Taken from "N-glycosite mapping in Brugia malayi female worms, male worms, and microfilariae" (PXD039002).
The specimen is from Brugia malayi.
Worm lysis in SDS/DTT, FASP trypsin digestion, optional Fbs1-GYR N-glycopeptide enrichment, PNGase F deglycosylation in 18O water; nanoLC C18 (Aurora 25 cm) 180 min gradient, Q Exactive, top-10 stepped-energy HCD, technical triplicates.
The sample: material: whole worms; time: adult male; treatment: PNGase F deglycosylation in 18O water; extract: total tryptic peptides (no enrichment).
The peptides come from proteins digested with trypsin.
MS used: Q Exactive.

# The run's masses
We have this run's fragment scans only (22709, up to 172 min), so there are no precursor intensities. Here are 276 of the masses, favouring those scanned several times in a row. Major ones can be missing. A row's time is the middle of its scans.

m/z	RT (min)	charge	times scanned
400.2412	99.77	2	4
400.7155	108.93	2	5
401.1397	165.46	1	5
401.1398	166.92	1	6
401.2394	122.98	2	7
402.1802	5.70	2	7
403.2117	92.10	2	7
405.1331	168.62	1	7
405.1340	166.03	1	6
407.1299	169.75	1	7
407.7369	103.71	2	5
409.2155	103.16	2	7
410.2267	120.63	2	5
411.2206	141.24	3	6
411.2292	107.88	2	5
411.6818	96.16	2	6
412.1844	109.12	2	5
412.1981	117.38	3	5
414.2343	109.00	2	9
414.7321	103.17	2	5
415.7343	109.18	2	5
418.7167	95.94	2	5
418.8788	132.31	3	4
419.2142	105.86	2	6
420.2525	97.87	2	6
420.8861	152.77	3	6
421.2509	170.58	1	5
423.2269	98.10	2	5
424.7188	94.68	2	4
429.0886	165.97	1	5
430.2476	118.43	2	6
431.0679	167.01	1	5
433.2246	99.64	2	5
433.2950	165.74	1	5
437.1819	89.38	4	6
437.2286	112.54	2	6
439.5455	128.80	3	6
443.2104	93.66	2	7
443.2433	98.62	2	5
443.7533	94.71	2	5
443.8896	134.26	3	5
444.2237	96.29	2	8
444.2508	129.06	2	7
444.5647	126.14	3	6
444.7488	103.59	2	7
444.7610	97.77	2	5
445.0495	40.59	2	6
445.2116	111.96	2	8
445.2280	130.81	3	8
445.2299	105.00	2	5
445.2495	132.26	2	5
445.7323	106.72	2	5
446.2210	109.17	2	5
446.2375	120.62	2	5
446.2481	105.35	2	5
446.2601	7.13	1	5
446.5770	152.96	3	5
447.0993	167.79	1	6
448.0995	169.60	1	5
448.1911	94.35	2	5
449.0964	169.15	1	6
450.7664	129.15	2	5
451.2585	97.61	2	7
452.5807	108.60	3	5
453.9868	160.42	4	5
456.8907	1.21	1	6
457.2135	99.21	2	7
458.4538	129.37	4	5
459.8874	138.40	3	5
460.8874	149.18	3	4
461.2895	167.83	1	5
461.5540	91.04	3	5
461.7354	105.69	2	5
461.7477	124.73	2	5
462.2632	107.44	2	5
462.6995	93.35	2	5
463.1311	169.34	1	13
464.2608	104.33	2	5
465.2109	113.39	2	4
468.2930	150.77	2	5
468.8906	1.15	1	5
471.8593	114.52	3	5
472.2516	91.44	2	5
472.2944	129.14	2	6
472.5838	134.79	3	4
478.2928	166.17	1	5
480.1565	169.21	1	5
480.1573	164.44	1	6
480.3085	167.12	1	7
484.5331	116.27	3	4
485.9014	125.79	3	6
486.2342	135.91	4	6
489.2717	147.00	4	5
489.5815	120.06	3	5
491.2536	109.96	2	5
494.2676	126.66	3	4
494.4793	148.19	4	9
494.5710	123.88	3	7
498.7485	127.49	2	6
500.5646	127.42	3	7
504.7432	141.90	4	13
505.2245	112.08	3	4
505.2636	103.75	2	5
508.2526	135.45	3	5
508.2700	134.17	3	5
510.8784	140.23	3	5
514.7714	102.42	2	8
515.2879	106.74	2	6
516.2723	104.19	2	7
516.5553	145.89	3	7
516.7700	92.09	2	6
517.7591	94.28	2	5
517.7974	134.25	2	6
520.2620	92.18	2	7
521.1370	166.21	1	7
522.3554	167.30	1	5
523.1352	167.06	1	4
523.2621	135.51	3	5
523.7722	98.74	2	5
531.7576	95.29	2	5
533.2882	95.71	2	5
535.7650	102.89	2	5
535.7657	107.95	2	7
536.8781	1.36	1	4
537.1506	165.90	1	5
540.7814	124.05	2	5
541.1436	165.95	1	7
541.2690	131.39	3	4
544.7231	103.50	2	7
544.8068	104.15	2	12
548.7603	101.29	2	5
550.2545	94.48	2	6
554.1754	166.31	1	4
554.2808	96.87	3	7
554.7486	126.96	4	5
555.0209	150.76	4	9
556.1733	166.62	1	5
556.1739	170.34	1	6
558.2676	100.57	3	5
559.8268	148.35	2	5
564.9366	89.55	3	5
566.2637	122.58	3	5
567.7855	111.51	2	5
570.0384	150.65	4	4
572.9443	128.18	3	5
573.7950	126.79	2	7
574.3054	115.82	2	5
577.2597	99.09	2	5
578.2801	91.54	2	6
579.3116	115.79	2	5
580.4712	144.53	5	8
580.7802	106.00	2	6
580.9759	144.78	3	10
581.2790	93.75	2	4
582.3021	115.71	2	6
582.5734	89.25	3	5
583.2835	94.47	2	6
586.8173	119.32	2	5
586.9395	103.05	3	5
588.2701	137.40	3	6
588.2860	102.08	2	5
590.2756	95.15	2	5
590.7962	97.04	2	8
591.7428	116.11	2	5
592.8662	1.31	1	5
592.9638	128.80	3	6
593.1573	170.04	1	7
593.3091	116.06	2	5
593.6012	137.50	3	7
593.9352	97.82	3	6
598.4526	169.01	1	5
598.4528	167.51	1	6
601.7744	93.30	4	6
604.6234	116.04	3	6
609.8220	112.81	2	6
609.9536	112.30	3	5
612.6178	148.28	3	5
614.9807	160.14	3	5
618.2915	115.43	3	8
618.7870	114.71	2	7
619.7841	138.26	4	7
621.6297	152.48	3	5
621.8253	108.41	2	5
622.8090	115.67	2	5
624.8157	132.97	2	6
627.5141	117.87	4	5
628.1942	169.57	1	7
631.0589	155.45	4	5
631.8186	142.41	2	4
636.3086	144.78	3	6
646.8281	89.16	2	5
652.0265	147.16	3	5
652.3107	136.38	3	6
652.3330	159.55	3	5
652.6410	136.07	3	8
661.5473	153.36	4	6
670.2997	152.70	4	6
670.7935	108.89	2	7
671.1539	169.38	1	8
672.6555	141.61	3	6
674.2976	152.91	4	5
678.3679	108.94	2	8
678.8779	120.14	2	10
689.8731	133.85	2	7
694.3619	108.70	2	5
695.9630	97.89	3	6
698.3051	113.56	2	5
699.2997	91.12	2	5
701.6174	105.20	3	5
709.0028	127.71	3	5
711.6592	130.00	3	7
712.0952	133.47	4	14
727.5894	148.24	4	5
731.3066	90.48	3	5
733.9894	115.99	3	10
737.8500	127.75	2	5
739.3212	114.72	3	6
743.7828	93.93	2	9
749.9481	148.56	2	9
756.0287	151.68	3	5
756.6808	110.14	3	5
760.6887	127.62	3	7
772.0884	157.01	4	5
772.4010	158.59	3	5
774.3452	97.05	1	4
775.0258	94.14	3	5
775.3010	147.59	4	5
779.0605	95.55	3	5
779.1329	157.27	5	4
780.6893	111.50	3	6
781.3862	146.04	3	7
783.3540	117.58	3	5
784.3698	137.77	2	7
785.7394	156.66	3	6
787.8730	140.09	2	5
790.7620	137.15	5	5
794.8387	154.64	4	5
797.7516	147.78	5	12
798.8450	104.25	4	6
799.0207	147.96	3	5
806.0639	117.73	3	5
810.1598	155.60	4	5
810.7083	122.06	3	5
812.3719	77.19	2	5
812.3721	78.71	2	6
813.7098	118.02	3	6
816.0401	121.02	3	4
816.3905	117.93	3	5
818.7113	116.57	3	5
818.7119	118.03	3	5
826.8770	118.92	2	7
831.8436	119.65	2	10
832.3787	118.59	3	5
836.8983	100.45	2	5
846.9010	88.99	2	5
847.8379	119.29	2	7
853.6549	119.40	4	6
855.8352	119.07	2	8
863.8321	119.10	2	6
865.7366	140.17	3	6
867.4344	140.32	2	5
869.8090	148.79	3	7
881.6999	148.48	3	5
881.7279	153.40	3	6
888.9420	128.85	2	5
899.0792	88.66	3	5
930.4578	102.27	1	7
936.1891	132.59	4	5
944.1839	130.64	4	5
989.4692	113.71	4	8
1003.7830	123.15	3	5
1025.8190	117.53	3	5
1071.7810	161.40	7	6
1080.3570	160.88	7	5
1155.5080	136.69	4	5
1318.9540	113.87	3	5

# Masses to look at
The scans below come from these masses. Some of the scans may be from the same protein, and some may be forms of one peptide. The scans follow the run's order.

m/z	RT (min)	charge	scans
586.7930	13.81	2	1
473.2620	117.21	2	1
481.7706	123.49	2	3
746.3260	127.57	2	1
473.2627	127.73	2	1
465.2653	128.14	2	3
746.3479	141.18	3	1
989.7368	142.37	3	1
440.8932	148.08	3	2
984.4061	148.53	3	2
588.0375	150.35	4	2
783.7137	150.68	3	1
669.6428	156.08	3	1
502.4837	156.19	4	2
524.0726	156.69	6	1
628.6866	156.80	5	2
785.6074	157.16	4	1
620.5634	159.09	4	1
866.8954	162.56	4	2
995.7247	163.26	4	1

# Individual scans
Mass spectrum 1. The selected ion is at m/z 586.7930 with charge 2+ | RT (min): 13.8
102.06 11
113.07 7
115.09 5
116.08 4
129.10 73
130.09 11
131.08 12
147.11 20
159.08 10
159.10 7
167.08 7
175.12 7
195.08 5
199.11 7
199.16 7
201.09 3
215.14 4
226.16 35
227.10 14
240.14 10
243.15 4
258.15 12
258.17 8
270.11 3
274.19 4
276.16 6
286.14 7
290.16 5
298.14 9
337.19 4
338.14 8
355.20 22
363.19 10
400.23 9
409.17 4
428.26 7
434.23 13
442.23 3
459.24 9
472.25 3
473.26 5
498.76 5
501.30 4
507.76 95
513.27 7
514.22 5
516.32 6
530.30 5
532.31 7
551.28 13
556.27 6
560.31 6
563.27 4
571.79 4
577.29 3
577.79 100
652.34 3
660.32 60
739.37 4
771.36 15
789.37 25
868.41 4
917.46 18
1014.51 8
Candidate peptides: {"ASPKEPEASEK": "99%"}
From: Bm3210 (bma-sip-1.3, A0A0K0JDW5)
What each peak is: {"102.06": "imm(E)", "129.10": "y1-H2O", "130.09": "y1-NH3", "131.08": "a2", "147.11": "y1", "159.08": "b2", "199.11": "int EP-CO", "201.09": "int EA", "226.16": "int PK", "227.10": "int EP", "258.15": "y2-H2O", "276.16": "y2", "298.14": "int PEA", "337.19": "int PKE-H2O", "355.20": "int PKE", "363.19": "y3", "434.23": "y4", "442.23": "int SPKE", "459.24": "y8(2+)", "498.76": "y9-H2O(2+)", "507.76": "y9(2+)", "513.27": "b5", "514.22": "int PEASE", "551.28": "y10(2+)", "563.27": "y5", "577.79": "precursor-H2O(2+)", "652.34": "int PKEPEA", "660.32": "y6", "739.37": "b7", "771.36": "y7-H2O", "789.37": "y7", "917.46": "y8", "1014.51": "y9"}

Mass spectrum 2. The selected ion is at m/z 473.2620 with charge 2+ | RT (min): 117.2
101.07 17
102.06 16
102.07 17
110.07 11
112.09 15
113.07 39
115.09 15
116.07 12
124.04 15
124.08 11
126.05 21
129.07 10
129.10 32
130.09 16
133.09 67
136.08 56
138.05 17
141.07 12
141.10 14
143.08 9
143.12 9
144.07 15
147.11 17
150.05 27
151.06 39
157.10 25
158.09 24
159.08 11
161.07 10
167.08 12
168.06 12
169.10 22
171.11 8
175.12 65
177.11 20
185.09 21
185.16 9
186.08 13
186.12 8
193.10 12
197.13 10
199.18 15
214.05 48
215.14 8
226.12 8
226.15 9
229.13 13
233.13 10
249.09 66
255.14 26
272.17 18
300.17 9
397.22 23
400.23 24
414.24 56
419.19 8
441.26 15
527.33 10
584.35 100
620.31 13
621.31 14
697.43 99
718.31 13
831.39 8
Candidate peptides: {"TM[Oxidation]IGLPAAR": "99%"}
From: Bm3210 (bma-sip-1.3, A0A0K0JDW5)
What each peak is: {"112.09": "imm(R-NH3)", "158.09": "y1-NH3", "175.12": "y1", "185.09": "b2-CH4SO", "229.13": "y2-NH3", "249.09": "b2", "300.17": "y3-NH3", "397.22": "y4-NH3", "414.24": "y4", "419.19": "b4", "441.26": "precursor-CH4SO(2+)", "527.33": "y5", "584.35": "y6", "697.43": "y7"}

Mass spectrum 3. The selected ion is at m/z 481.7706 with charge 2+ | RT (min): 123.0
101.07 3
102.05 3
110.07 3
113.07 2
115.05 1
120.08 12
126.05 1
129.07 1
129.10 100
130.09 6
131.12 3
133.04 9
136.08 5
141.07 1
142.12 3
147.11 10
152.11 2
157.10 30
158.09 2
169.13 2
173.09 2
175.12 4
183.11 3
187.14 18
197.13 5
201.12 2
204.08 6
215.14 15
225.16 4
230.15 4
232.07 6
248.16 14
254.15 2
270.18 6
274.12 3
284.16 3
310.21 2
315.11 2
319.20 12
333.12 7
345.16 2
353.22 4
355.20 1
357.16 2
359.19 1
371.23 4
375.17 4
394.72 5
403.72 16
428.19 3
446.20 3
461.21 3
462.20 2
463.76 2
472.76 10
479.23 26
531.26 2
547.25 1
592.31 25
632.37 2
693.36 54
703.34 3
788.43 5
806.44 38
Candidate peptides: {"GVLTIC[Carbamidomethyl]ATK": "99%"}
From: Bm3210 (bma-sip-1.3, A0A0K0JDW5)
What each peak is: {"129.10": "a2", "130.09": "y1-NH3", "133.04": "imm(C(cam))", "147.11": "y1", "157.10": "b2", "173.09": "int AT", "187.14": "int LT-CO", "197.13": "int LT-H2O", "204.08": "int C[Carbamidomethyl]A-CO", "215.14": "int LT", "230.15": "y2-H2O", "232.07": "int C[Carbamidomethyl]A", "248.16": "y2", "270.18": "b3", "274.12": "int IC[Carbamidomethyl]", "315.11": "int C[Carbamidomethyl]AT-H2O", "319.20": "y3", "333.12": "int C[Carbamidomethyl]AT", "345.16": "int IC[Carbamidomethyl]A", "353.22": "b4-H2O", "357.16": "int TIC[Carbamidomethyl]-H2O", "371.23": "b4", "375.17": "int TIC[Carbamidomethyl]", "394.72": "y7-H2O(2+)", "403.72": "y7(2+)", "446.20": "int TIC[Carbamidomethyl]A", "461.21": "y4-H2O", "462.20": "y4-NH3", "472.76": "precursor-H2O(2+)", "479.23": "y4", "592.31": "y5", "693.36": "y6", "788.43": "y7-H2O", "806.44": "y7"}

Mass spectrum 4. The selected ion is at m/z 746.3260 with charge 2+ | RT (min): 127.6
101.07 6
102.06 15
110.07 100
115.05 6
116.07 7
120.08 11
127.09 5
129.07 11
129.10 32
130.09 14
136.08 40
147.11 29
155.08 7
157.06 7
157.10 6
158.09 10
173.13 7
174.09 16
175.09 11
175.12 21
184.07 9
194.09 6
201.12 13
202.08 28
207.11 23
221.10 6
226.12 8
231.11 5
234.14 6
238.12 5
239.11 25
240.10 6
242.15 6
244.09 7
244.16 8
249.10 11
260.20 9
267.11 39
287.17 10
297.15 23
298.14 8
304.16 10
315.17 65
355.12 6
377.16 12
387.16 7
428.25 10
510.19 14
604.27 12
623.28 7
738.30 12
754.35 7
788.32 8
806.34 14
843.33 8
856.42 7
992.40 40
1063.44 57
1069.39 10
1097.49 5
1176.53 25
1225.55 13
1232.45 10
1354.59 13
Candidate peptides: {"HEQDIDC[Carbamidomethyl]GGGYIK": "90%"}
From: Calreticulin (bma-crt-1, A0A0J9XSV8)
What each peak is: {"101.07": "imm(Q)", "102.06": "imm(E)", "110.07": "imm(H)", "129.10": "y1-H2O", "130.09": "y1-NH3", "136.08": "imm(Y)", "147.11": "y1", "239.11": "a2", "249.10": "b2-H2O", "260.20": "y2", "267.11": "b2", "377.16": "b3-H2O", "510.19": "b4", "604.27": "y11-H2O(2+)", "623.28": "b5", "738.30": "b6", "754.35": "y7", "1069.39": "b10", "1097.49": "y10", "1225.55": "y11", "1232.45": "b11", "1354.59": "y12"}

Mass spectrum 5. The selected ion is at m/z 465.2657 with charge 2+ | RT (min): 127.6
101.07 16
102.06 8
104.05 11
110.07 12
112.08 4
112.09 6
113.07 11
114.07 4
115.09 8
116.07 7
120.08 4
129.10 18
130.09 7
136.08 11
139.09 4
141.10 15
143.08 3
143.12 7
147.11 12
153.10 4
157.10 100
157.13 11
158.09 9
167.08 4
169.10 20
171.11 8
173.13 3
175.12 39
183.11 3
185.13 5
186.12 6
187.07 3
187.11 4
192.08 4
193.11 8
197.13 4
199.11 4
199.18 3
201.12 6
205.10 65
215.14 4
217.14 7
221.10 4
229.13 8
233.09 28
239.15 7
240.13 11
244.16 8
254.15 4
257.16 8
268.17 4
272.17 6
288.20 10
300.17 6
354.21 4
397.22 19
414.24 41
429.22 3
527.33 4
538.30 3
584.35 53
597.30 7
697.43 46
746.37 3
Against scan 2, the neutral mass is about 15.99 Da lighter. The peaks in common include scan 2's y1, y4, y5, y6 and y7. Shifted by that mass: that scan's b2 to 233.09.
Candidate peptides: {"TMIGLPAAR": "99%"}
From: Bm3210 (bma-sip-1.3, A0A0K0JDW5)
What each peak is: {"104.05": "imm(M)", "112.09": "imm(R-NH3)", "115.09": "int AA-CO", "141.10": "int PA-CO", "143.08": "int AA", "143.12": "int IG-CO", "158.09": "y1-NH3", "169.10": "int PA", "171.11": "int IG", "175.12": "y1", "205.10": "a2", "229.13": "y2-NH3", "233.09": "b2", "240.13": "int PAA", "268.17": "int GLP", "300.17": "y3-NH3", "397.22": "y4-NH3", "414.24": "y4", "527.33": "y5", "584.35": "y6", "697.43": "y7"}

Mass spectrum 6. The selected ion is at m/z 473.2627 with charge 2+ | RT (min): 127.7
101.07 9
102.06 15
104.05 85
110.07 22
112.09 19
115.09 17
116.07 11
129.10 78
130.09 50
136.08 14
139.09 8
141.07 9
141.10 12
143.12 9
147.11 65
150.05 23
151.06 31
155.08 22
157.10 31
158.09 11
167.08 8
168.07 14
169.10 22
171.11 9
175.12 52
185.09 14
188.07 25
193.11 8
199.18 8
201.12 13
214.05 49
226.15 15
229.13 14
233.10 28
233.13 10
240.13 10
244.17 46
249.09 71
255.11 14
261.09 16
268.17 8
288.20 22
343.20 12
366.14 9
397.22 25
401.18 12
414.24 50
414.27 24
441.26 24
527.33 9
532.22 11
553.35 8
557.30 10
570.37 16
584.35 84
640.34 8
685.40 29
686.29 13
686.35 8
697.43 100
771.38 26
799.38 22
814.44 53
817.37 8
Same precursor as scan 2, but 11 min later. Shared peaks include scan 2's b2, y1, y4, y5, y6 and y7.
Candidate peptides: {"TM[Oxidation]IGLPAAR": "99%"}
From: Bm3210 (bma-sip-1.3, A0A0K0JDW5)
What each peak is: {"104.05": "imm(M)", "112.09": "imm(R-NH3)", "158.09": "y1-NH3", "175.12": "y1", "185.09": "b2-CH4SO", "229.13": "y2-NH3", "240.13": "int PAA", "249.09": "b2", "268.17": "int GLP", "397.22": "y4-NH3", "414.24": "y4", "441.26": "precursor-CH4SO(2+)", "527.33": "y5", "584.35": "y6", "697.43": "y7"}
Probably mixed in: MEDRPGLK, charge 2, m/z 473.25; its peaks: y1 147.11, b2 261.09, y4 414.27, b4 532.22, y5 570.37, y6 685.40, b6 686.29, b7 799.38, y7 814.44

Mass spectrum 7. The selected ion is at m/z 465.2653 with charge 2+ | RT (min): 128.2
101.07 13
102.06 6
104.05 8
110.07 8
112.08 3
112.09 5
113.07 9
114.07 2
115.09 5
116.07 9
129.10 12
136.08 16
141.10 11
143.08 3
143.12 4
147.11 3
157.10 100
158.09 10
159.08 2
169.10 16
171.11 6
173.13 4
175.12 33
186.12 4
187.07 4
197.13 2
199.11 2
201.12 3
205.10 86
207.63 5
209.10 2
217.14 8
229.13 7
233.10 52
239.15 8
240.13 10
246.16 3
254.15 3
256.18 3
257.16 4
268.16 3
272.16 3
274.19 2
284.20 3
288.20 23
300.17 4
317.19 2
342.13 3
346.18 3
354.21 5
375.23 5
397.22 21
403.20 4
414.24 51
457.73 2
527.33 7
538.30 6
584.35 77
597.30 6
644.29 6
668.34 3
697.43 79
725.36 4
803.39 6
Same precursor as scan 5. The peaks in common include that scan's b2, y1, y4, y5, y6 and y7.
Candidate peptides: {"TMIGLPAAR": "99%"}
From: Bm3210 (bma-sip-1.3, A0A0K0JDW5)
What each peak is: {"104.05": "imm(M)", "112.09": "imm(R-NH3)", "115.09": "int AA-CO", "141.10": "int PA-CO", "143.08": "int AA", "143.12": "int IG-CO", "158.09": "y1-NH3", "169.10": "int PA", "171.11": "int IG", "175.12": "y1", "205.10": "a2", "207.63": "y4(2+)", "229.13": "y2-NH3", "233.10": "b2", "240.13": "int PAA", "246.16": "y2", "268.16": "int GLP", "284.20": "int IGL", "300.17": "y3-NH3", "317.19": "y3", "346.18": "b3", "397.22": "y4-NH3", "403.20": "b4", "414.24": "y4", "527.33": "y5", "584.35": "y6", "697.43": "y7"}
Probably mixed in: VRPEDAGEYTVR, charge 3, m/z 464.57; its peaks: b2 256.18, y2 274.19, y3 375.23, y4 538.30, b5 597.30, b6 668.34, b7 725.36

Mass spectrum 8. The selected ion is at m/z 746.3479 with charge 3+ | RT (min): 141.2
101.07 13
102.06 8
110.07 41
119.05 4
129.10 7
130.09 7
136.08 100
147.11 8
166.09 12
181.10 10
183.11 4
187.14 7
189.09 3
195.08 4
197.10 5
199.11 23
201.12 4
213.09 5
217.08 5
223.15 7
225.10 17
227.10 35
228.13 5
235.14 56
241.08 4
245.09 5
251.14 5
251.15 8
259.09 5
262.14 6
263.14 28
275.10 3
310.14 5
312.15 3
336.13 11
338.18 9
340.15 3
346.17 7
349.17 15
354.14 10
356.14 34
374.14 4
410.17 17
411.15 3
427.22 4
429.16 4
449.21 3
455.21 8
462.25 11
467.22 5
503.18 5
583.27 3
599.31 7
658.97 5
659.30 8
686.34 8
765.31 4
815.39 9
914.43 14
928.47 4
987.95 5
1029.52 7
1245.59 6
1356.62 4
Candidate peptides: {"YVM[Oxidation]PEEVQTDTIESHLSDK": "99%"}
From: Bm3210 (bma-sip-1.3, A0A0K0JDW5)
What each peak is: {"101.07": "imm(Q)", "102.06": "imm(E)", "110.07": "imm(H)", "129.10": "y1-H2O", "130.09": "y1-NH3", "136.08": "imm(Y)", "147.11": "y1", "166.09": "y3-H2O(2+)", "183.11": "int LS-H2O", "189.09": "int TD-CO", "197.10": "int SH-CO", "199.11": "int PE-CO", "201.12": "int LS", "217.08": "int TD", "223.15": "int HL-CO", "225.10": "int SH", "227.10": "int PE", "228.13": "int VQ", "235.14": "a2", "241.08": "int EE-H2O", "245.09": "int M[Oxidation]P", "251.15": "int HL", "259.09": "int EE", "262.14": "y2", "263.14": "b2", "336.13": "int ESH-H2O", "338.18": "int SHL", "346.17": "b3-CH4SO", "349.17": "y3", "354.14": "int ESH", "356.14": "int PEE", "374.14": "int M[Oxidation]PE", "410.17": "b3", "455.21": "int PEEV", "462.25": "y4", "467.22": "int IESH", "503.18": "int M[Oxidation]PEE", "583.27": "int PEEVQ", "599.31": "y5", "658.97": "y17(3+)", "659.30": "y17(3+) isotope", "686.34": "y6", "765.31": "b6", "815.39": "y7", "914.43": "y16(2+)", "928.47": "y8", "987.95": "y17(2+)", "1029.52": "y9", "1245.59": "y11", "1356.62": "y12-NH3"}

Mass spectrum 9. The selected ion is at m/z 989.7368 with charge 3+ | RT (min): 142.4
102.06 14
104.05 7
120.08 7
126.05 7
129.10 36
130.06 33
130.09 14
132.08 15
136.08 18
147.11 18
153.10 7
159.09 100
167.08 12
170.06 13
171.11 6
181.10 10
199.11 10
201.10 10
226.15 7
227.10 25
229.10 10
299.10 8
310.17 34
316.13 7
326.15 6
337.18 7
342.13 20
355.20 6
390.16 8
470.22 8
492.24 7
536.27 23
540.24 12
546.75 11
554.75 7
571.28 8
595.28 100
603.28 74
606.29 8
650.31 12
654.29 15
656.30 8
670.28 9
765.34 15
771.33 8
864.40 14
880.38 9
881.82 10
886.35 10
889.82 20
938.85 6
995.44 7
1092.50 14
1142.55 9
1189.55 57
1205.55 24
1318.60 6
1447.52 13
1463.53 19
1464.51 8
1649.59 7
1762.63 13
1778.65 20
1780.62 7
Candidate peptides: {"KPEDWDDEM[Oxidation]DGEWEPPMVDNPEYK": "98%"}
From: Calreticulin (bma-crt-1, A0A0J9XSV8)
What each peak is: {"102.06": "imm(E)", "104.05": "imm(M)", "129.10": "y1-H2O", "130.09": "y1-NH3", "136.08": "imm(Y)", "147.11": "y1", "159.09": "imm(W)", "201.10": "int PM-CO", "226.15": "b2", "227.10": "b4-NH3(2+)", "229.10": "int PM", "310.17": "y2", "316.13": "int EW", "326.15": "int PPM", "337.18": "b3-H2O", "342.13": "int PED", "355.20": "b3", "390.16": "int PEY", "470.22": "b4", "536.27": "y4", "540.24": "int PPMVD", "546.75": "y9(2+)", "595.28": "y10(2+)", "650.31": "y5", "654.29": "int PPMVDN", "656.30": "b5", "765.34": "y6", "771.33": "b6", "864.40": "y7", "886.35": "b7", "889.82": "b14(2+)", "995.44": "y8", "1092.50": "y9", "1189.55": "y10", "1318.60": "y11", "1463.53": "b12", "1649.59": "b13", "1778.65": "b14"}

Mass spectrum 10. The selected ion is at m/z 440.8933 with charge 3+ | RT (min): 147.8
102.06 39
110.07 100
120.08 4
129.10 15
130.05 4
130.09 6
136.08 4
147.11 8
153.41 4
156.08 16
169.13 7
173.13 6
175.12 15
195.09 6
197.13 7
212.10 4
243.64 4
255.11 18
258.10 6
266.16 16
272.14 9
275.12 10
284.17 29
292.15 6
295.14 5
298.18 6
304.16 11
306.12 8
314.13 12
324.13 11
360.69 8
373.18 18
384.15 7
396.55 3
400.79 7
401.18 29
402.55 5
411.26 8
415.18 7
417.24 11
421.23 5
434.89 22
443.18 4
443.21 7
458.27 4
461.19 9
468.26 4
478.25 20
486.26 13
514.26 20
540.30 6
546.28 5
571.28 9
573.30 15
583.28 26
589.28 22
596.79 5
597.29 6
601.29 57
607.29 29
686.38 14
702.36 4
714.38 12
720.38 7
Candidate peptides: {"DRELSIEGHHK": "99%"}
From: Bm3210 (bma-sip-1.3, A0A0K0JDW5)
What each peak is: {"102.06": "imm(E)", "110.07": "imm(H)", "129.10": "y1-H2O", "130.09": "y1-NH3", "147.11": "y1", "195.09": "int GH", "255.11": "b2-NH3", "266.16": "y2-H2O", "272.14": "b2", "275.12": "int HH", "284.17": "y2", "292.15": "b5-H2O(2+)", "295.14": "y5-H2O(2+)", "306.12": "int EGH-H2O", "324.13": "int EGH", "360.69": "y6(2+)", "373.18": "a3", "384.15": "b3-NH3", "401.18": "b3", "402.55": "y10(3+)", "421.23": "y3", "434.89": "precursor-H2O(3+)", "461.19": "int EGHH", "478.25": "y4", "486.26": "a4", "514.26": "b4", "573.30": "a5", "583.28": "b5-H2O", "589.28": "y5-H2O", "601.29": "b5", "607.29": "y5", "686.38": "a6", "702.36": "y6-H2O", "714.38": "b6", "720.38": "y6"}

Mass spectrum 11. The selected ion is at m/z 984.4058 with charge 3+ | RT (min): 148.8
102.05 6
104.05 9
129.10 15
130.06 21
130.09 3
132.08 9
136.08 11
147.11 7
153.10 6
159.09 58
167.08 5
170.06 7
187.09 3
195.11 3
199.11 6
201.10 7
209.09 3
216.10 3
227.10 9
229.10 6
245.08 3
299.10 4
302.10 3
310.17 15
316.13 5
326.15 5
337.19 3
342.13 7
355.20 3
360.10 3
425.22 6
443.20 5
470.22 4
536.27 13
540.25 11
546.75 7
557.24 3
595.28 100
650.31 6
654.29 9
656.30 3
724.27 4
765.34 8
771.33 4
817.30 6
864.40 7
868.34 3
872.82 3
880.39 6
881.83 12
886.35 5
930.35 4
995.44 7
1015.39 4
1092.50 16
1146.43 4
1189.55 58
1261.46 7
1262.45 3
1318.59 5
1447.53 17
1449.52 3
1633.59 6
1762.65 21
Relative to scan 9, the neutral mass is about 15.99 Da lighter. The peaks in common include that scan's y6, y7, y8, y9, y9(2+), y10, y10(2+) and y11. Shifted by that mass, divided by the ion's charge: scan 9's b12 to 1447.53, b13 to 1633.59, b14 to 1762.65, b14(2+) to 881.83.
Candidate peptides: {"KPEDWDDEMDGEWEPPMVDNPEYK": "99%"}
From: Calreticulin (bma-crt-1, A0A0J9XSV8)
What each peak is: {"102.05": "imm(E)", "104.05": "imm(M)", "129.10": "y1-H2O", "130.09": "y1-NH3", "136.08": "imm(Y)", "147.11": "y1", "159.09": "imm(W)", "195.11": "int PP", "201.10": "int PM-CO", "227.10": "b4-NH3(2+)", "229.10": "int PM", "245.08": "int ED", "302.10": "int DGE", "310.17": "y2", "316.13": "int EW", "326.15": "int PPM", "337.19": "b3-H2O", "342.13": "int PED", "355.20": "b3", "360.10": "int DDE", "425.22": "int PPMV", "443.20": "int PMVD", "470.22": "b4", "536.27": "y4", "540.25": "int PPMVD", "546.75": "y9(2+)", "557.24": "int PMVDN", "595.28": "y10(2+)", "650.31": "y5", "654.29": "int PPMVDN", "656.30": "b5", "724.27": "b12(2+)", "765.34": "y6", "771.33": "b6", "817.30": "b13(2+)", "864.40": "y7", "868.34": "b7-H2O", "872.82": "b14-H2O(2+)", "881.83": "b14(2+)", "886.35": "b7", "930.35": "b15(2+)", "995.44": "y8", "1015.39": "b8", "1092.50": "y9", "1146.43": "b9", "1189.55": "y10", "1261.46": "b10", "1318.59": "y11", "1447.53": "b12", "1633.59": "b13", "1762.65": "b14"}

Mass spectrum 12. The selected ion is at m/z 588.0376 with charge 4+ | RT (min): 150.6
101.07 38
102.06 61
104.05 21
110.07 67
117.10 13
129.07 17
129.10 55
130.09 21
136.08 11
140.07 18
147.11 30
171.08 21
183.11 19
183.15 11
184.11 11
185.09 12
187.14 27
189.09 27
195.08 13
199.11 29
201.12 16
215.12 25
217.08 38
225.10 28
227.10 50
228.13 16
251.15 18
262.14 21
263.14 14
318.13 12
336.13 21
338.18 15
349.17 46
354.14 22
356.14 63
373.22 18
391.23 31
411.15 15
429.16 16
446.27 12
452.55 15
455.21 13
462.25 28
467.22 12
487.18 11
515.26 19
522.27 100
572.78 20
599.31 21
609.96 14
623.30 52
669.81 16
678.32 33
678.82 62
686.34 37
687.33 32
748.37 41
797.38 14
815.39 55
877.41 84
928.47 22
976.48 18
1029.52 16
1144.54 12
Relative to scan 8, the neutral mass is about 112.10 Da heavier. Recurring here: that scan's y2, y3, y4, y5, y6, y7, y8 and y9. Moved by the same mass: that scan's b3 to 522.27 (b4 here), b6 to 877.41 (b7 here).
Candidate peptides: {"KYVMPEEVQTDTIESHLSDK": "99%"}
From: Bm3210 (bma-sip-1.3, A0A0K0JDW5)
What each peak is: {"101.07": "imm(Q)", "102.06": "imm(E)", "104.05": "imm(M)", "110.07": "imm(H)", "129.10": "y1-H2O", "130.09": "y1-NH3", "136.08": "imm(Y)", "147.11": "y1", "183.11": "int LS-H2O", "189.09": "int TD-CO", "199.11": "int PE-CO", "201.12": "int LS", "217.08": "int TD", "225.10": "int SH", "227.10": "int PE", "228.13": "int VQ", "251.15": "int HL", "262.14": "y2", "263.14": "int YV", "318.13": "int TDT", "336.13": "int ESH-H2O", "338.18": "int SHL", "349.17": "y3", "354.14": "int ESH", "356.14": "int PEE", "373.22": "b3-H2O", "391.23": "b3", "455.21": "int PEEV", "462.25": "y4", "467.22": "int IESH", "487.18": "int MPEE", "515.26": "y9(2+)", "522.27": "b4", "572.78": "y10(2+)", "599.31": "y5", "609.96": "y16(3+)", "623.30": "y11(2+)", "678.32": "y12-H2O(2+)", "678.82": "y12-NH3(2+)", "686.34": "y6", "687.33": "y12(2+)", "748.37": "b6", "797.38": "y7-H2O", "815.39": "y7", "877.41": "b7", "928.47": "y8", "976.48": "b8", "1029.52": "y9", "1144.54": "y10"}

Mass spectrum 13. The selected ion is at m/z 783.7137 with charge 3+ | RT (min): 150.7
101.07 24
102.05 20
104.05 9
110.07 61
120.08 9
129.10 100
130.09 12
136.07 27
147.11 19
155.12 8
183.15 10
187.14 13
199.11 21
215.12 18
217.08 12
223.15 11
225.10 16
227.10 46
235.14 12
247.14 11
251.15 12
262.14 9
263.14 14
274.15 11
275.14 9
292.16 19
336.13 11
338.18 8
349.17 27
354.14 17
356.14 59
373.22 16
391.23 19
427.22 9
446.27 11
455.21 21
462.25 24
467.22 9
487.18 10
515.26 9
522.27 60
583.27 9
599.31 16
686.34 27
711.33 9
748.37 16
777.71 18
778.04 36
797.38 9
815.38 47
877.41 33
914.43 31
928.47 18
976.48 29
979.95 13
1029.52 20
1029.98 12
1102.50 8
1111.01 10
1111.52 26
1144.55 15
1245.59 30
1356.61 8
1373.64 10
The same neutral mass as scan 12, at another charge and at about the same time. Shared peaks include scan 12's y4, y5, y6, y7, y8, y9, y9(2+) and y10.
Candidate peptides: {"KYVMPEEVQTDTIESHLSDK": "99%"}
From: Bm3210 (bma-sip-1.3, A0A0K0JDW5)
What each peak is: {"101.07": "imm(Q)", "102.05": "imm(E)", "104.05": "imm(M)", "110.07": "imm(H)", "129.10": "y1-H2O", "130.09": "y1-NH3", "136.07": "imm(Y)", "147.11": "y1", "199.11": "int PE-CO", "217.08": "int TD", "223.15": "int HL-CO", "225.10": "int SH", "227.10": "int PE", "235.14": "int YV-CO", "251.15": "int HL", "262.14": "y2", "263.14": "int YV", "274.15": "b2-H2O", "275.14": "b2-NH3", "292.16": "b2", "336.13": "int ESH-H2O", "338.18": "int SHL", "349.17": "y3", "354.14": "int ESH", "356.14": "int PEE", "373.22": "b3-H2O", "391.23": "b3", "455.21": "int PEEV", "462.25": "y4", "467.22": "int IESH", "487.18": "int MPEE", "515.26": "y9(2+)", "522.27": "b4", "583.27": "int PEEVQ", "599.31": "y5", "686.34": "y6", "711.33": "b12(2+)", "748.37": "b6", "777.71": "precursor-H2O(3+)", "778.04": "precursor-NH3(3+)", "797.38": "y7-H2O", "815.38": "y7", "877.41": "b7", "914.43": "y16(2+)", "928.47": "y8", "976.48": "b8", "979.95": "y17(2+)", "1029.52": "y9", "1102.50": "y19-NH3(2+)", "1111.01": "y19(2+)", "1144.55": "y10", "1245.59": "y11", "1356.61": "y12-NH3", "1373.64": "y12"}

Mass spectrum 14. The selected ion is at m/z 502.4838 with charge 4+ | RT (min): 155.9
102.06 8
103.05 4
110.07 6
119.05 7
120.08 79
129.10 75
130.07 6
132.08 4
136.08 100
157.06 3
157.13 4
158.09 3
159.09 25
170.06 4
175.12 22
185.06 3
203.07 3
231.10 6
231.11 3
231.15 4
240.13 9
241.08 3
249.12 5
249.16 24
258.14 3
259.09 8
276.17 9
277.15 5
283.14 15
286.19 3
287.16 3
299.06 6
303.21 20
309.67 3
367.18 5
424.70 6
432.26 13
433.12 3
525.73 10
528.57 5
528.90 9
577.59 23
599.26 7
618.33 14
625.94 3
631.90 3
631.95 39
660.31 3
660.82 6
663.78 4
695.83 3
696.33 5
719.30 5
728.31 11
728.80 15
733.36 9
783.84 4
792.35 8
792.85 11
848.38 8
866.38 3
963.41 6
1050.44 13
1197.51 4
Candidate peptides: {"IYFKEEFSDDDWEKR": "99%"}
From: Calreticulin (bma-crt-1, A0A0J9XSV8)
What each peak is: {"102.06": "imm(E)", "120.08": "imm(F)", "136.08": "imm(Y)", "158.09": "y1-NH3", "159.09": "imm(W)", "175.12": "y1", "185.06": "int SD-H2O", "203.07": "int SD", "231.10": "int EE-CO", "240.13": "int KE-H2O", "241.08": "int EE-H2O", "249.16": "a2", "258.14": "int KE", "259.09": "int EE", "276.17": "int FK", "277.15": "b2", "286.19": "y2-NH3", "303.21": "y2", "309.67": "y4(2+)", "367.18": "y5(2+)", "424.70": "y6(2+)", "432.26": "y3", "433.12": "int SDDD", "525.73": "y8(2+)", "528.57": "y12(3+)", "528.90": "y12(3+) isotope", "577.59": "y13(3+)", "599.26": "y9(2+)", "618.33": "y4", "631.95": "y14(3+)", "663.78": "y10(2+)", "719.30": "y11-H2O(2+)", "728.31": "y11(2+)", "728.80": "y11(2+) isotope", "733.36": "y5", "783.84": "y12-NH3(2+)", "792.35": "y12(2+)", "792.85": "y12(2+) isotope", "848.38": "y6", "963.41": "y7", "1050.44": "y8", "1197.51": "y9"}

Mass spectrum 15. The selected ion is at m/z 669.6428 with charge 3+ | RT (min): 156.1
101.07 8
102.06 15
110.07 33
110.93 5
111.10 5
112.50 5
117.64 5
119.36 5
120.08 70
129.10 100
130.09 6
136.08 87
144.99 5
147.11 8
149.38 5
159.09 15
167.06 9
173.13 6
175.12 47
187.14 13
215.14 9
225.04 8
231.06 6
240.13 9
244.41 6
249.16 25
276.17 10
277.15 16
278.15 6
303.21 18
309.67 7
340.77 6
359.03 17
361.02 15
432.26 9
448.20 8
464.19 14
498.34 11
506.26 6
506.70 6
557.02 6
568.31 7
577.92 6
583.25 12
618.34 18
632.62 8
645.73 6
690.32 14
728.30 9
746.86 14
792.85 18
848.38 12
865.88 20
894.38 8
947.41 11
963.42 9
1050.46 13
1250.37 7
The same neutral mass as scan 14, at another charge and at about the same time. The peaks in common include that scan's y1, y2, y3, y4, y4(2+), y6, y7 and y11(2+).
Candidate peptides: {"IYFKEEFSDDDWEKR": "99%"}
From: Calreticulin (bma-crt-1, A0A0J9XSV8)
What each peak is: {"102.06": "imm(E)", "120.08": "imm(F)", "136.08": "imm(Y)", "159.09": "imm(W)", "175.12": "y1", "231.06": "int DD", "249.16": "a2", "276.17": "int FK", "277.15": "b2", "303.21": "y2", "309.67": "y4(2+)", "432.26": "y3", "618.34": "y4", "728.30": "y11(2+)", "848.38": "y6", "865.88": "y13(2+)", "947.41": "y14(2+)", "963.42": "y7"}

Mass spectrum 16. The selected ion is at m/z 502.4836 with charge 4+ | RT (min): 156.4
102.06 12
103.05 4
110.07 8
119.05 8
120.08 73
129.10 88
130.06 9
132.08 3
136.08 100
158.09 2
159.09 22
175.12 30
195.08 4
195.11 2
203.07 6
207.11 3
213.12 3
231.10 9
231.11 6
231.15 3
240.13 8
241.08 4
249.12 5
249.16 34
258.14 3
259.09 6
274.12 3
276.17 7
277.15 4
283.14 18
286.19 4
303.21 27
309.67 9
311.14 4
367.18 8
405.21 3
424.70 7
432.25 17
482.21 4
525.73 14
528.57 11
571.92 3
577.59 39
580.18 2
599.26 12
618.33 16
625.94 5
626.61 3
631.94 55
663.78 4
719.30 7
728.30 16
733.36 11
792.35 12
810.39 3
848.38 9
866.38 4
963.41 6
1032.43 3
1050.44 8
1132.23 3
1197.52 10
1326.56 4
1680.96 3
Same precursor as scan 14. The peaks in common include that scan's y9, y9(2+), y10(2+), y11(2+), y12(2+), y12(3+), y13(3+) and y14(3+).
Candidate peptides: {"IYFKEEFSDDDWEKR": "99%"}
From: Calreticulin (bma-crt-1, A0A0J9XSV8)
What each peak is: {"102.06": "imm(E)", "120.08": "imm(F)", "136.08": "imm(Y)", "158.09": "y1-NH3", "159.09": "imm(W)", "175.12": "y1", "203.07": "int SD", "231.10": "int EE-CO", "240.13": "int KE-H2O", "241.08": "int EE-H2O", "249.16": "a2", "258.14": "int KE", "259.09": "int EE", "276.17": "int FK", "277.15": "b2", "283.14": "int YF-CO", "286.19": "y2-NH3", "303.21": "y2", "309.67": "y4(2+)", "311.14": "int YF", "367.18": "y5(2+)", "405.21": "int FKE", "424.70": "y6(2+)", "432.25": "y3", "482.21": "y7(2+)", "525.73": "y8(2+)", "528.57": "y12(3+)", "577.59": "y13(3+)", "599.26": "y9(2+)", "618.33": "y4", "631.94": "y14(3+)", "663.78": "y10(2+)", "719.30": "y11-H2O(2+)", "728.30": "y11(2+)", "733.36": "y5", "792.35": "y12(2+)", "848.38": "y6", "963.41": "y7", "1032.43": "y8-H2O", "1050.44": "y8", "1197.52": "y9", "1326.56": "y10"}

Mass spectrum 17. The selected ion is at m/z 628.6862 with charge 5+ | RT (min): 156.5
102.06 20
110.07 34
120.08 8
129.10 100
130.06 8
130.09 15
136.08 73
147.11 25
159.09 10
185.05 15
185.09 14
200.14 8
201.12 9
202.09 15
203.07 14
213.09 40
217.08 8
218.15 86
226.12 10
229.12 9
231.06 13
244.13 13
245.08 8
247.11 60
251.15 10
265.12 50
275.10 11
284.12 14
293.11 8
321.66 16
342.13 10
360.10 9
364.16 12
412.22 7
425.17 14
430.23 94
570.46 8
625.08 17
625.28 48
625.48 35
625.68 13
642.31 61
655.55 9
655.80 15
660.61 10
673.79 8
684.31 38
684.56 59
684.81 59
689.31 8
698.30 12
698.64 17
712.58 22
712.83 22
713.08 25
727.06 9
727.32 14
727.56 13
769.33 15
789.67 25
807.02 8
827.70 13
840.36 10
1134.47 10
Candidate peptides: {"EYIDDEDDKKPEDWDKPEHIPDPDAK": "60%"}
From: Calreticulin (bma-crt-1, A0A0J9XSV8), if the peptide is right
What each peak is: {"102.06": "a1", "110.07": "imm(H)", "129.10": "y1-H2O", "130.09": "y1-NH3", "136.08": "imm(Y)", "147.11": "y1", "159.09": "imm(W)", "200.14": "y2-H2O", "201.12": "y2-NH3", "218.15": "y2", "265.12": "a2", "275.10": "b2-H2O", "284.12": "int PDA", "293.11": "b2", "321.66": "y6(2+)", "342.13": "int PED", "360.10": "int DDE", "364.16": "int PEH", "412.22": "y4-H2O", "425.17": "int PDPD", "430.23": "y4", "625.08": "precursor-H2O(5+)", "625.28": "precursor-NH3(5+)", "625.48": "precursor-NH3(5+) isotope", "625.68": "precursor-NH3(5+) 2nd isotope", "642.31": "y6"}

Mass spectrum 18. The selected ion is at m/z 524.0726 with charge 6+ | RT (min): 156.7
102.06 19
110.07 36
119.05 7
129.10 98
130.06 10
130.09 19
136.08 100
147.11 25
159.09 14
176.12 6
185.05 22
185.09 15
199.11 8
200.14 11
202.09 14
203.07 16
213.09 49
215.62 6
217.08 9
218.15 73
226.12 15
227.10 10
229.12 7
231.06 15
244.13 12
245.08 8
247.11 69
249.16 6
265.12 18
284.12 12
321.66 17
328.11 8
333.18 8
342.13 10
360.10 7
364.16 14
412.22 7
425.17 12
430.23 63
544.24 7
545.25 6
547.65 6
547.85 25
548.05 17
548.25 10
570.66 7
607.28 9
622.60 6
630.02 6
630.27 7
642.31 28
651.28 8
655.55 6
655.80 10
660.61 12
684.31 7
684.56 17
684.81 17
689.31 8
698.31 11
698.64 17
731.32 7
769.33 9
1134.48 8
Candidate peptides: {"EYIDDEDDKKPEDWDKPEHIPDPDAK": "60%"}
From: Calreticulin (bma-crt-1, A0A0J9XSV8), if the peptide is right
What each peak is: {"102.06": "a1", "110.07": "imm(H)", "129.10": "y1-H2O", "130.09": "y1-NH3", "136.08": "imm(Y)", "147.11": "y1", "159.09": "imm(W)", "200.14": "y2-H2O", "215.62": "y4(2+)", "218.15": "y2", "265.12": "a2", "284.12": "int PDA", "321.66": "y6(2+)", "328.11": "int DPD", "333.18": "y3", "342.13": "int PED", "360.10": "int DDE", "364.16": "int PEH", "412.22": "y4-H2O", "425.17": "int PDPD", "430.23": "y4", "545.25": "y5", "642.31": "y6"}

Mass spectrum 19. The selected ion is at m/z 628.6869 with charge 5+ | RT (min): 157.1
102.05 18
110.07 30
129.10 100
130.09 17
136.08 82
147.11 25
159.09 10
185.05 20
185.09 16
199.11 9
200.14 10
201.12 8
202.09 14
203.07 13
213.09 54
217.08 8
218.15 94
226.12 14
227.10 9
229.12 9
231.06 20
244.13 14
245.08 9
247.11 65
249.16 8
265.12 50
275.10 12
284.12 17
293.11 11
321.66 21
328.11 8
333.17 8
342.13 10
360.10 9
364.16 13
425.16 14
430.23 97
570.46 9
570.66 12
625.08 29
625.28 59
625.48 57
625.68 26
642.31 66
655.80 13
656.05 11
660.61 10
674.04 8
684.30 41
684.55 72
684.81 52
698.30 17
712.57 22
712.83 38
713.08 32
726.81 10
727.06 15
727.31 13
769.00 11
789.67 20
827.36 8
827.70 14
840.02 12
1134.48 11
Candidate peptides: {"EYIDDEDDKKPEDWDKPEHIPDPDAK": "60%"}
From: Calreticulin (bma-crt-1, A0A0J9XSV8), if the peptide is right
What each peak is: {"102.05": "a1", "110.07": "imm(H)", "129.10": "y1-H2O", "130.09": "y1-NH3", "136.08": "imm(Y)", "147.11": "y1", "159.09": "imm(W)", "200.14": "y2-H2O", "201.12": "y2-NH3", "218.15": "y2", "265.12": "a2", "275.10": "b2-H2O", "284.12": "int PDA", "293.11": "b2", "321.66": "y6(2+)", "328.11": "int DPD", "333.17": "y3", "342.13": "int PED", "360.10": "int DDE", "364.16": "int PEH", "425.16": "int PDPD", "430.23": "y4", "625.08": "precursor-H2O(5+)", "625.28": "precursor-NH3(5+)", "625.48": "precursor-NH3(5+) isotope", "625.68": "precursor-NH3(5+) 2nd isotope", "642.31": "y6"}

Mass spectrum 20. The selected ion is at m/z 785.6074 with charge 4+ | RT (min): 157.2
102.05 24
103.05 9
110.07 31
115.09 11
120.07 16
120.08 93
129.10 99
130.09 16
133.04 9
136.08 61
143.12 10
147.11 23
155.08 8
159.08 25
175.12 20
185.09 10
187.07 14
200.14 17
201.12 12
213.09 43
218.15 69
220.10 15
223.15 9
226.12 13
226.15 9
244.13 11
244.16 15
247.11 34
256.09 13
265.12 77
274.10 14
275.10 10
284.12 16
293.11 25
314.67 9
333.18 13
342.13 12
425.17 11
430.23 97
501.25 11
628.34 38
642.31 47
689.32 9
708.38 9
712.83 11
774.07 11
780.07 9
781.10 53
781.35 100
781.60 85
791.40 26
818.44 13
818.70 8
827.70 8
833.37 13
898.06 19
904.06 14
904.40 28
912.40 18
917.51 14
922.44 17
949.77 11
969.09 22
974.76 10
Candidate peptides: {"EYIDDEDDKKPEDWDKPEHIPDPDAK": "60%"}
From: Calreticulin (bma-crt-1, A0A0J9XSV8), if the peptide is right
What each peak is: {"102.05": "a1", "110.07": "imm(H)", "129.10": "y1-H2O", "130.09": "y1-NH3", "136.08": "imm(Y)", "147.11": "y1", "159.08": "int DA-CO", "185.09": "int PD-CO", "187.07": "int DA", "200.14": "y2-H2O", "201.12": "y2-NH3", "213.09": "int PD", "218.15": "y2", "226.15": "int KP", "265.12": "a2", "275.10": "b2-H2O", "284.12": "int PDA", "293.11": "b2", "333.18": "y3", "342.13": "int PED", "425.17": "int PDPD", "430.23": "y4", "642.31": "y6", "689.32": "int PEHIPD", "781.10": "precursor-H2O(4+)", "781.35": "precursor-NH3(4+)", "781.60": "precursor-NH3(4+) isotope", "833.37": "b20(3+)", "904.06": "b22(3+)", "904.40": "b22(3+) isotope", "949.77": "y24(3+)", "974.76": "b24(3+)"}
Probably mixed in: KDLYANIVLSGGTTMYPGIADR, charge 3, m/z 785.74; its peaks: y1 175.12, b2 244.13, y6 628.34, y7 791.40, b7 818.44, b8 917.51, y8 922.44

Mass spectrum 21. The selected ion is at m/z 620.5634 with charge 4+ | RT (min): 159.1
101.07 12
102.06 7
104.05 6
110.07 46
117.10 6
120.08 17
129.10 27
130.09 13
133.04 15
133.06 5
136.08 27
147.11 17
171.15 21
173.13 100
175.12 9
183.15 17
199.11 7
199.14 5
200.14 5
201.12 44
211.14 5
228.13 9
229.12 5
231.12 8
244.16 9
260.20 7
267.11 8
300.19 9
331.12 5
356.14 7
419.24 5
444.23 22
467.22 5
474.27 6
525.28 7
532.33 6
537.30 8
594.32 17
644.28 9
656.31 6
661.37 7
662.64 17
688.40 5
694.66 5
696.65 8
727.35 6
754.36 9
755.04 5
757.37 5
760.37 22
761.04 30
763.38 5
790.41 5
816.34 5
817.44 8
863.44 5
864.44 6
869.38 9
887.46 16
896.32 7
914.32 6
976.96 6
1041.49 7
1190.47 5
Against scan 4, this peptide measures about 987.59 Da heavier. Shared peaks include that scan's y1, y2 and y7.
Candidate peptides: {"SLVVQFSVKHEQDIDC[Carbamidomethyl]GGGYIK": "90%"}
From: Calreticulin (bma-crt-1, A0A0J9XSV8)
What each peak is: {"101.07": "imm(Q)", "102.06": "imm(E)", "110.07": "imm(H)", "120.08": "imm(F)", "129.10": "y1-H2O", "130.09": "y1-NH3", "133.04": "imm(C(cam))", "136.08": "imm(Y)", "147.11": "y1", "171.15": "int VV-CO", "173.13": "a2", "199.14": "int VV", "200.14": "int VQ-CO", "201.12": "b2", "228.13": "int VQ", "229.12": "int DI", "260.20": "y2", "267.11": "int HE", "300.19": "b3", "537.30": "y5", "594.32": "y6", "727.35": "y19(3+)", "754.36": "y7", "760.37": "y20(3+)", "863.44": "b15(2+)", "869.38": "y8", "976.96": "y17(2+)"}

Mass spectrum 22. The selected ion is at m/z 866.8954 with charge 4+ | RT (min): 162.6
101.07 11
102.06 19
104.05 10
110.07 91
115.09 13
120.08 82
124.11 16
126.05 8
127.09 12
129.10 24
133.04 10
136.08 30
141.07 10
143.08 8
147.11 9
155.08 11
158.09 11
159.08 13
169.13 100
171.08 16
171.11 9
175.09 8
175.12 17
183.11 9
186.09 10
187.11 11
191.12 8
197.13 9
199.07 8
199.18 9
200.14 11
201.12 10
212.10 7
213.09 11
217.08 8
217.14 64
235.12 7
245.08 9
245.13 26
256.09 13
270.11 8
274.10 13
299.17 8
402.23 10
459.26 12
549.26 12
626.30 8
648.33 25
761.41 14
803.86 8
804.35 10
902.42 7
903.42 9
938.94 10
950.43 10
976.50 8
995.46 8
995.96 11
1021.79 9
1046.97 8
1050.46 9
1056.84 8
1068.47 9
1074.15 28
Candidate peptides: {"LMASDVNLEDFHGETPYHIM[Oxidation]FGPDIC[Carbamidomethyl]GPGTK": "60%"}
From: Calreticulin (bma-crt-1, A0A0J9XSV8), if the peptide is right
What each peak is: {"102.06": "imm(E)", "104.05": "imm(M)", "110.07": "imm(H)", "120.08": "imm(F)", "129.10": "y1-H2O", "133.04": "imm(C(cam))", "136.08": "imm(Y)", "147.11": "y1", "212.10": "int GPG", "217.14": "a2", "245.13": "b2", "256.09": "int ASD-H2O", "270.11": "int GPD", "274.10": "int ASD", "402.23": "y4", "459.26": "y5", "903.42": "y16(2+)", "1021.79": "b27(3+)", "1046.97": "y19(2+)", "1050.46": "y28(3+)", "1074.15": "y29(3+)"}

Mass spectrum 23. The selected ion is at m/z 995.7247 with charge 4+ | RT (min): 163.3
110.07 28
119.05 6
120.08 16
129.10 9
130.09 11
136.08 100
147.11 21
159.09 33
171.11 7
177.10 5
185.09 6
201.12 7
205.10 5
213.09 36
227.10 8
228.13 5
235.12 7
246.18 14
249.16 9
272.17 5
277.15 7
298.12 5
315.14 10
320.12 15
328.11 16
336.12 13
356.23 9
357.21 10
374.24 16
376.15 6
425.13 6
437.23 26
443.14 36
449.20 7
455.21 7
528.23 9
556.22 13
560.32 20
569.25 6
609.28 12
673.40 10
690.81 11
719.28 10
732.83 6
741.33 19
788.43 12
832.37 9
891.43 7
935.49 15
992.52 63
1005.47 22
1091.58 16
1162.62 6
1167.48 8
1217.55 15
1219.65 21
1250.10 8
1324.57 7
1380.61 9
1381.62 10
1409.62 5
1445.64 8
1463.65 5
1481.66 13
Candidate peptides: {"WIHPEIDNPDYTPDDDLYLYGDIGAVGFDLWQVK": "99%"}
From: Calreticulin (bma-crt-1, A0A0J9XSV8)
What each peak is: {"110.07": "imm(H)", "120.08": "imm(F)", "129.10": "y1-H2O", "130.09": "y1-NH3", "136.08": "imm(Y)", "147.11": "y1", "159.09": "imm(W)", "171.11": "int IG", "177.10": "int GF-CO", "185.09": "int PD-CO", "205.10": "int GF", "213.09": "int PD", "227.10": "int PE", "228.13": "int QV", "235.12": "int HP", "246.18": "y2", "249.16": "int LY-CO", "272.17": "a2", "277.15": "int LY", "315.14": "int WQ", "320.12": "int GFD", "328.11": "int PDD", "336.12": "int YGD", "356.23": "y3-H2O", "357.21": "y3-NH3", "374.24": "y3", "376.15": "int PDY", "437.23": "b3", "443.14": "int PDDD", "449.20": "int LYGD", "455.21": "int PEID", "556.22": "int PDDDL", "560.32": "y4", "569.25": "int PEIDN", "609.28": "b10(2+)", "673.40": "y5", "690.81": "b11(2+)", "719.28": "int PDDDLY", "732.83": "b12-NH3(2+)", "741.33": "b12(2+)", "788.43": "y6", "891.43": "b7", "935.49": "y7", "992.52": "y8", "1005.47": "b8", "1091.58": "y9", "1162.62": "y10", "1217.55": "b10", "1219.65": "y11", "1250.10": "y22(2+)", "1324.57": "b22(2+)", "1380.61": "b11", "1381.62": "b11 isotope", "1409.62": "b24(2+)", "1463.65": "b12-H2O", "1481.66": "b12"}

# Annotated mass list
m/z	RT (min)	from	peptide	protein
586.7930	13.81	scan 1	ASPKEPEASEK	bma-sip-1.3
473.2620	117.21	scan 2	TM[Oxidation]IGLPAAR	bma-sip-1.3
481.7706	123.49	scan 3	GVLTIC[Carbamidomethyl]ATK	bma-sip-1.3
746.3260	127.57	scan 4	HEQDIDC[Carbamidomethyl]GGGYIK	bma-crt-1
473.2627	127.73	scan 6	TM[Oxidation]IGLPAAR	bma-sip-1.3
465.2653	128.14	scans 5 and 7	TMIGLPAAR	bma-sip-1.3
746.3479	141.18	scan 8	YVM[Oxidation]PEEVQTDTIESHLSDK	bma-sip-1.3
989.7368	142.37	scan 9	KPEDWDDEM[Oxidation]DGEWEPPMVDNPEYK	bma-crt-1
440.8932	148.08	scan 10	DRELSIEGHHK	bma-sip-1.3
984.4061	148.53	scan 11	KPEDWDDEMDGEWEPPMVDNPEYK	bma-crt-1
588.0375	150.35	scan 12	KYVMPEEVQTDTIESHLSDK	bma-sip-1.3
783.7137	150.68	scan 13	KYVMPEEVQTDTIESHLSDK	bma-sip-1.3
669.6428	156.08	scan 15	IYFKEEFSDDDWEKR	bma-crt-1
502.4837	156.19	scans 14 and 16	IYFKEEFSDDDWEKR	bma-crt-1
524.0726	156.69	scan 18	EYIDDEDDKKPEDWDKPEHIPDPDAK (uncertain)	bma-crt-1, if the peptide is right
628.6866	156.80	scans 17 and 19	EYIDDEDDKKPEDWDKPEHIPDPDAK (uncertain)	bma-crt-1, if the peptide is right
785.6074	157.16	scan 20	EYIDDEDDKKPEDWDKPEHIPDPDAK (uncertain)	bma-crt-1, if the peptide is right
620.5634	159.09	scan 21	SLVVQFSVKHEQDIDC[Carbamidomethyl]GGGYIK	bma-crt-1
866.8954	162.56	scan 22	LMASDVNLEDFHGETPYHIM[Oxidation]FGPDIC[Carbamidomethyl]GPGTK (uncertain)	bma-crt-1, if the peptide is right
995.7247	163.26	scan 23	WIHPEIDNPDYTPDDDLYLYGDIGAVGFDLWQVK	bma-crt-1

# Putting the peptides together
- Scans 1, 2, 3, 5, 6, 7, 8, 10, 12 and 13: 6 peptides of Bm3210 (bma-sip-1.3, A0A0K0JDW5). These scans cover residues 88-98, 116-153 and 159-169 of its 177 residues.
- Scans 4, 9, 11, 14, 15, 16, 21 and 23: 5 peptides of Calreticulin (bma-crt-1, A0A0J9XSV8). These scans cover residues 36-50, 105-126, 264-287 and 304-337 of its 421 residues. Scans 17, 18, 19, 20 and 22 may belong here too.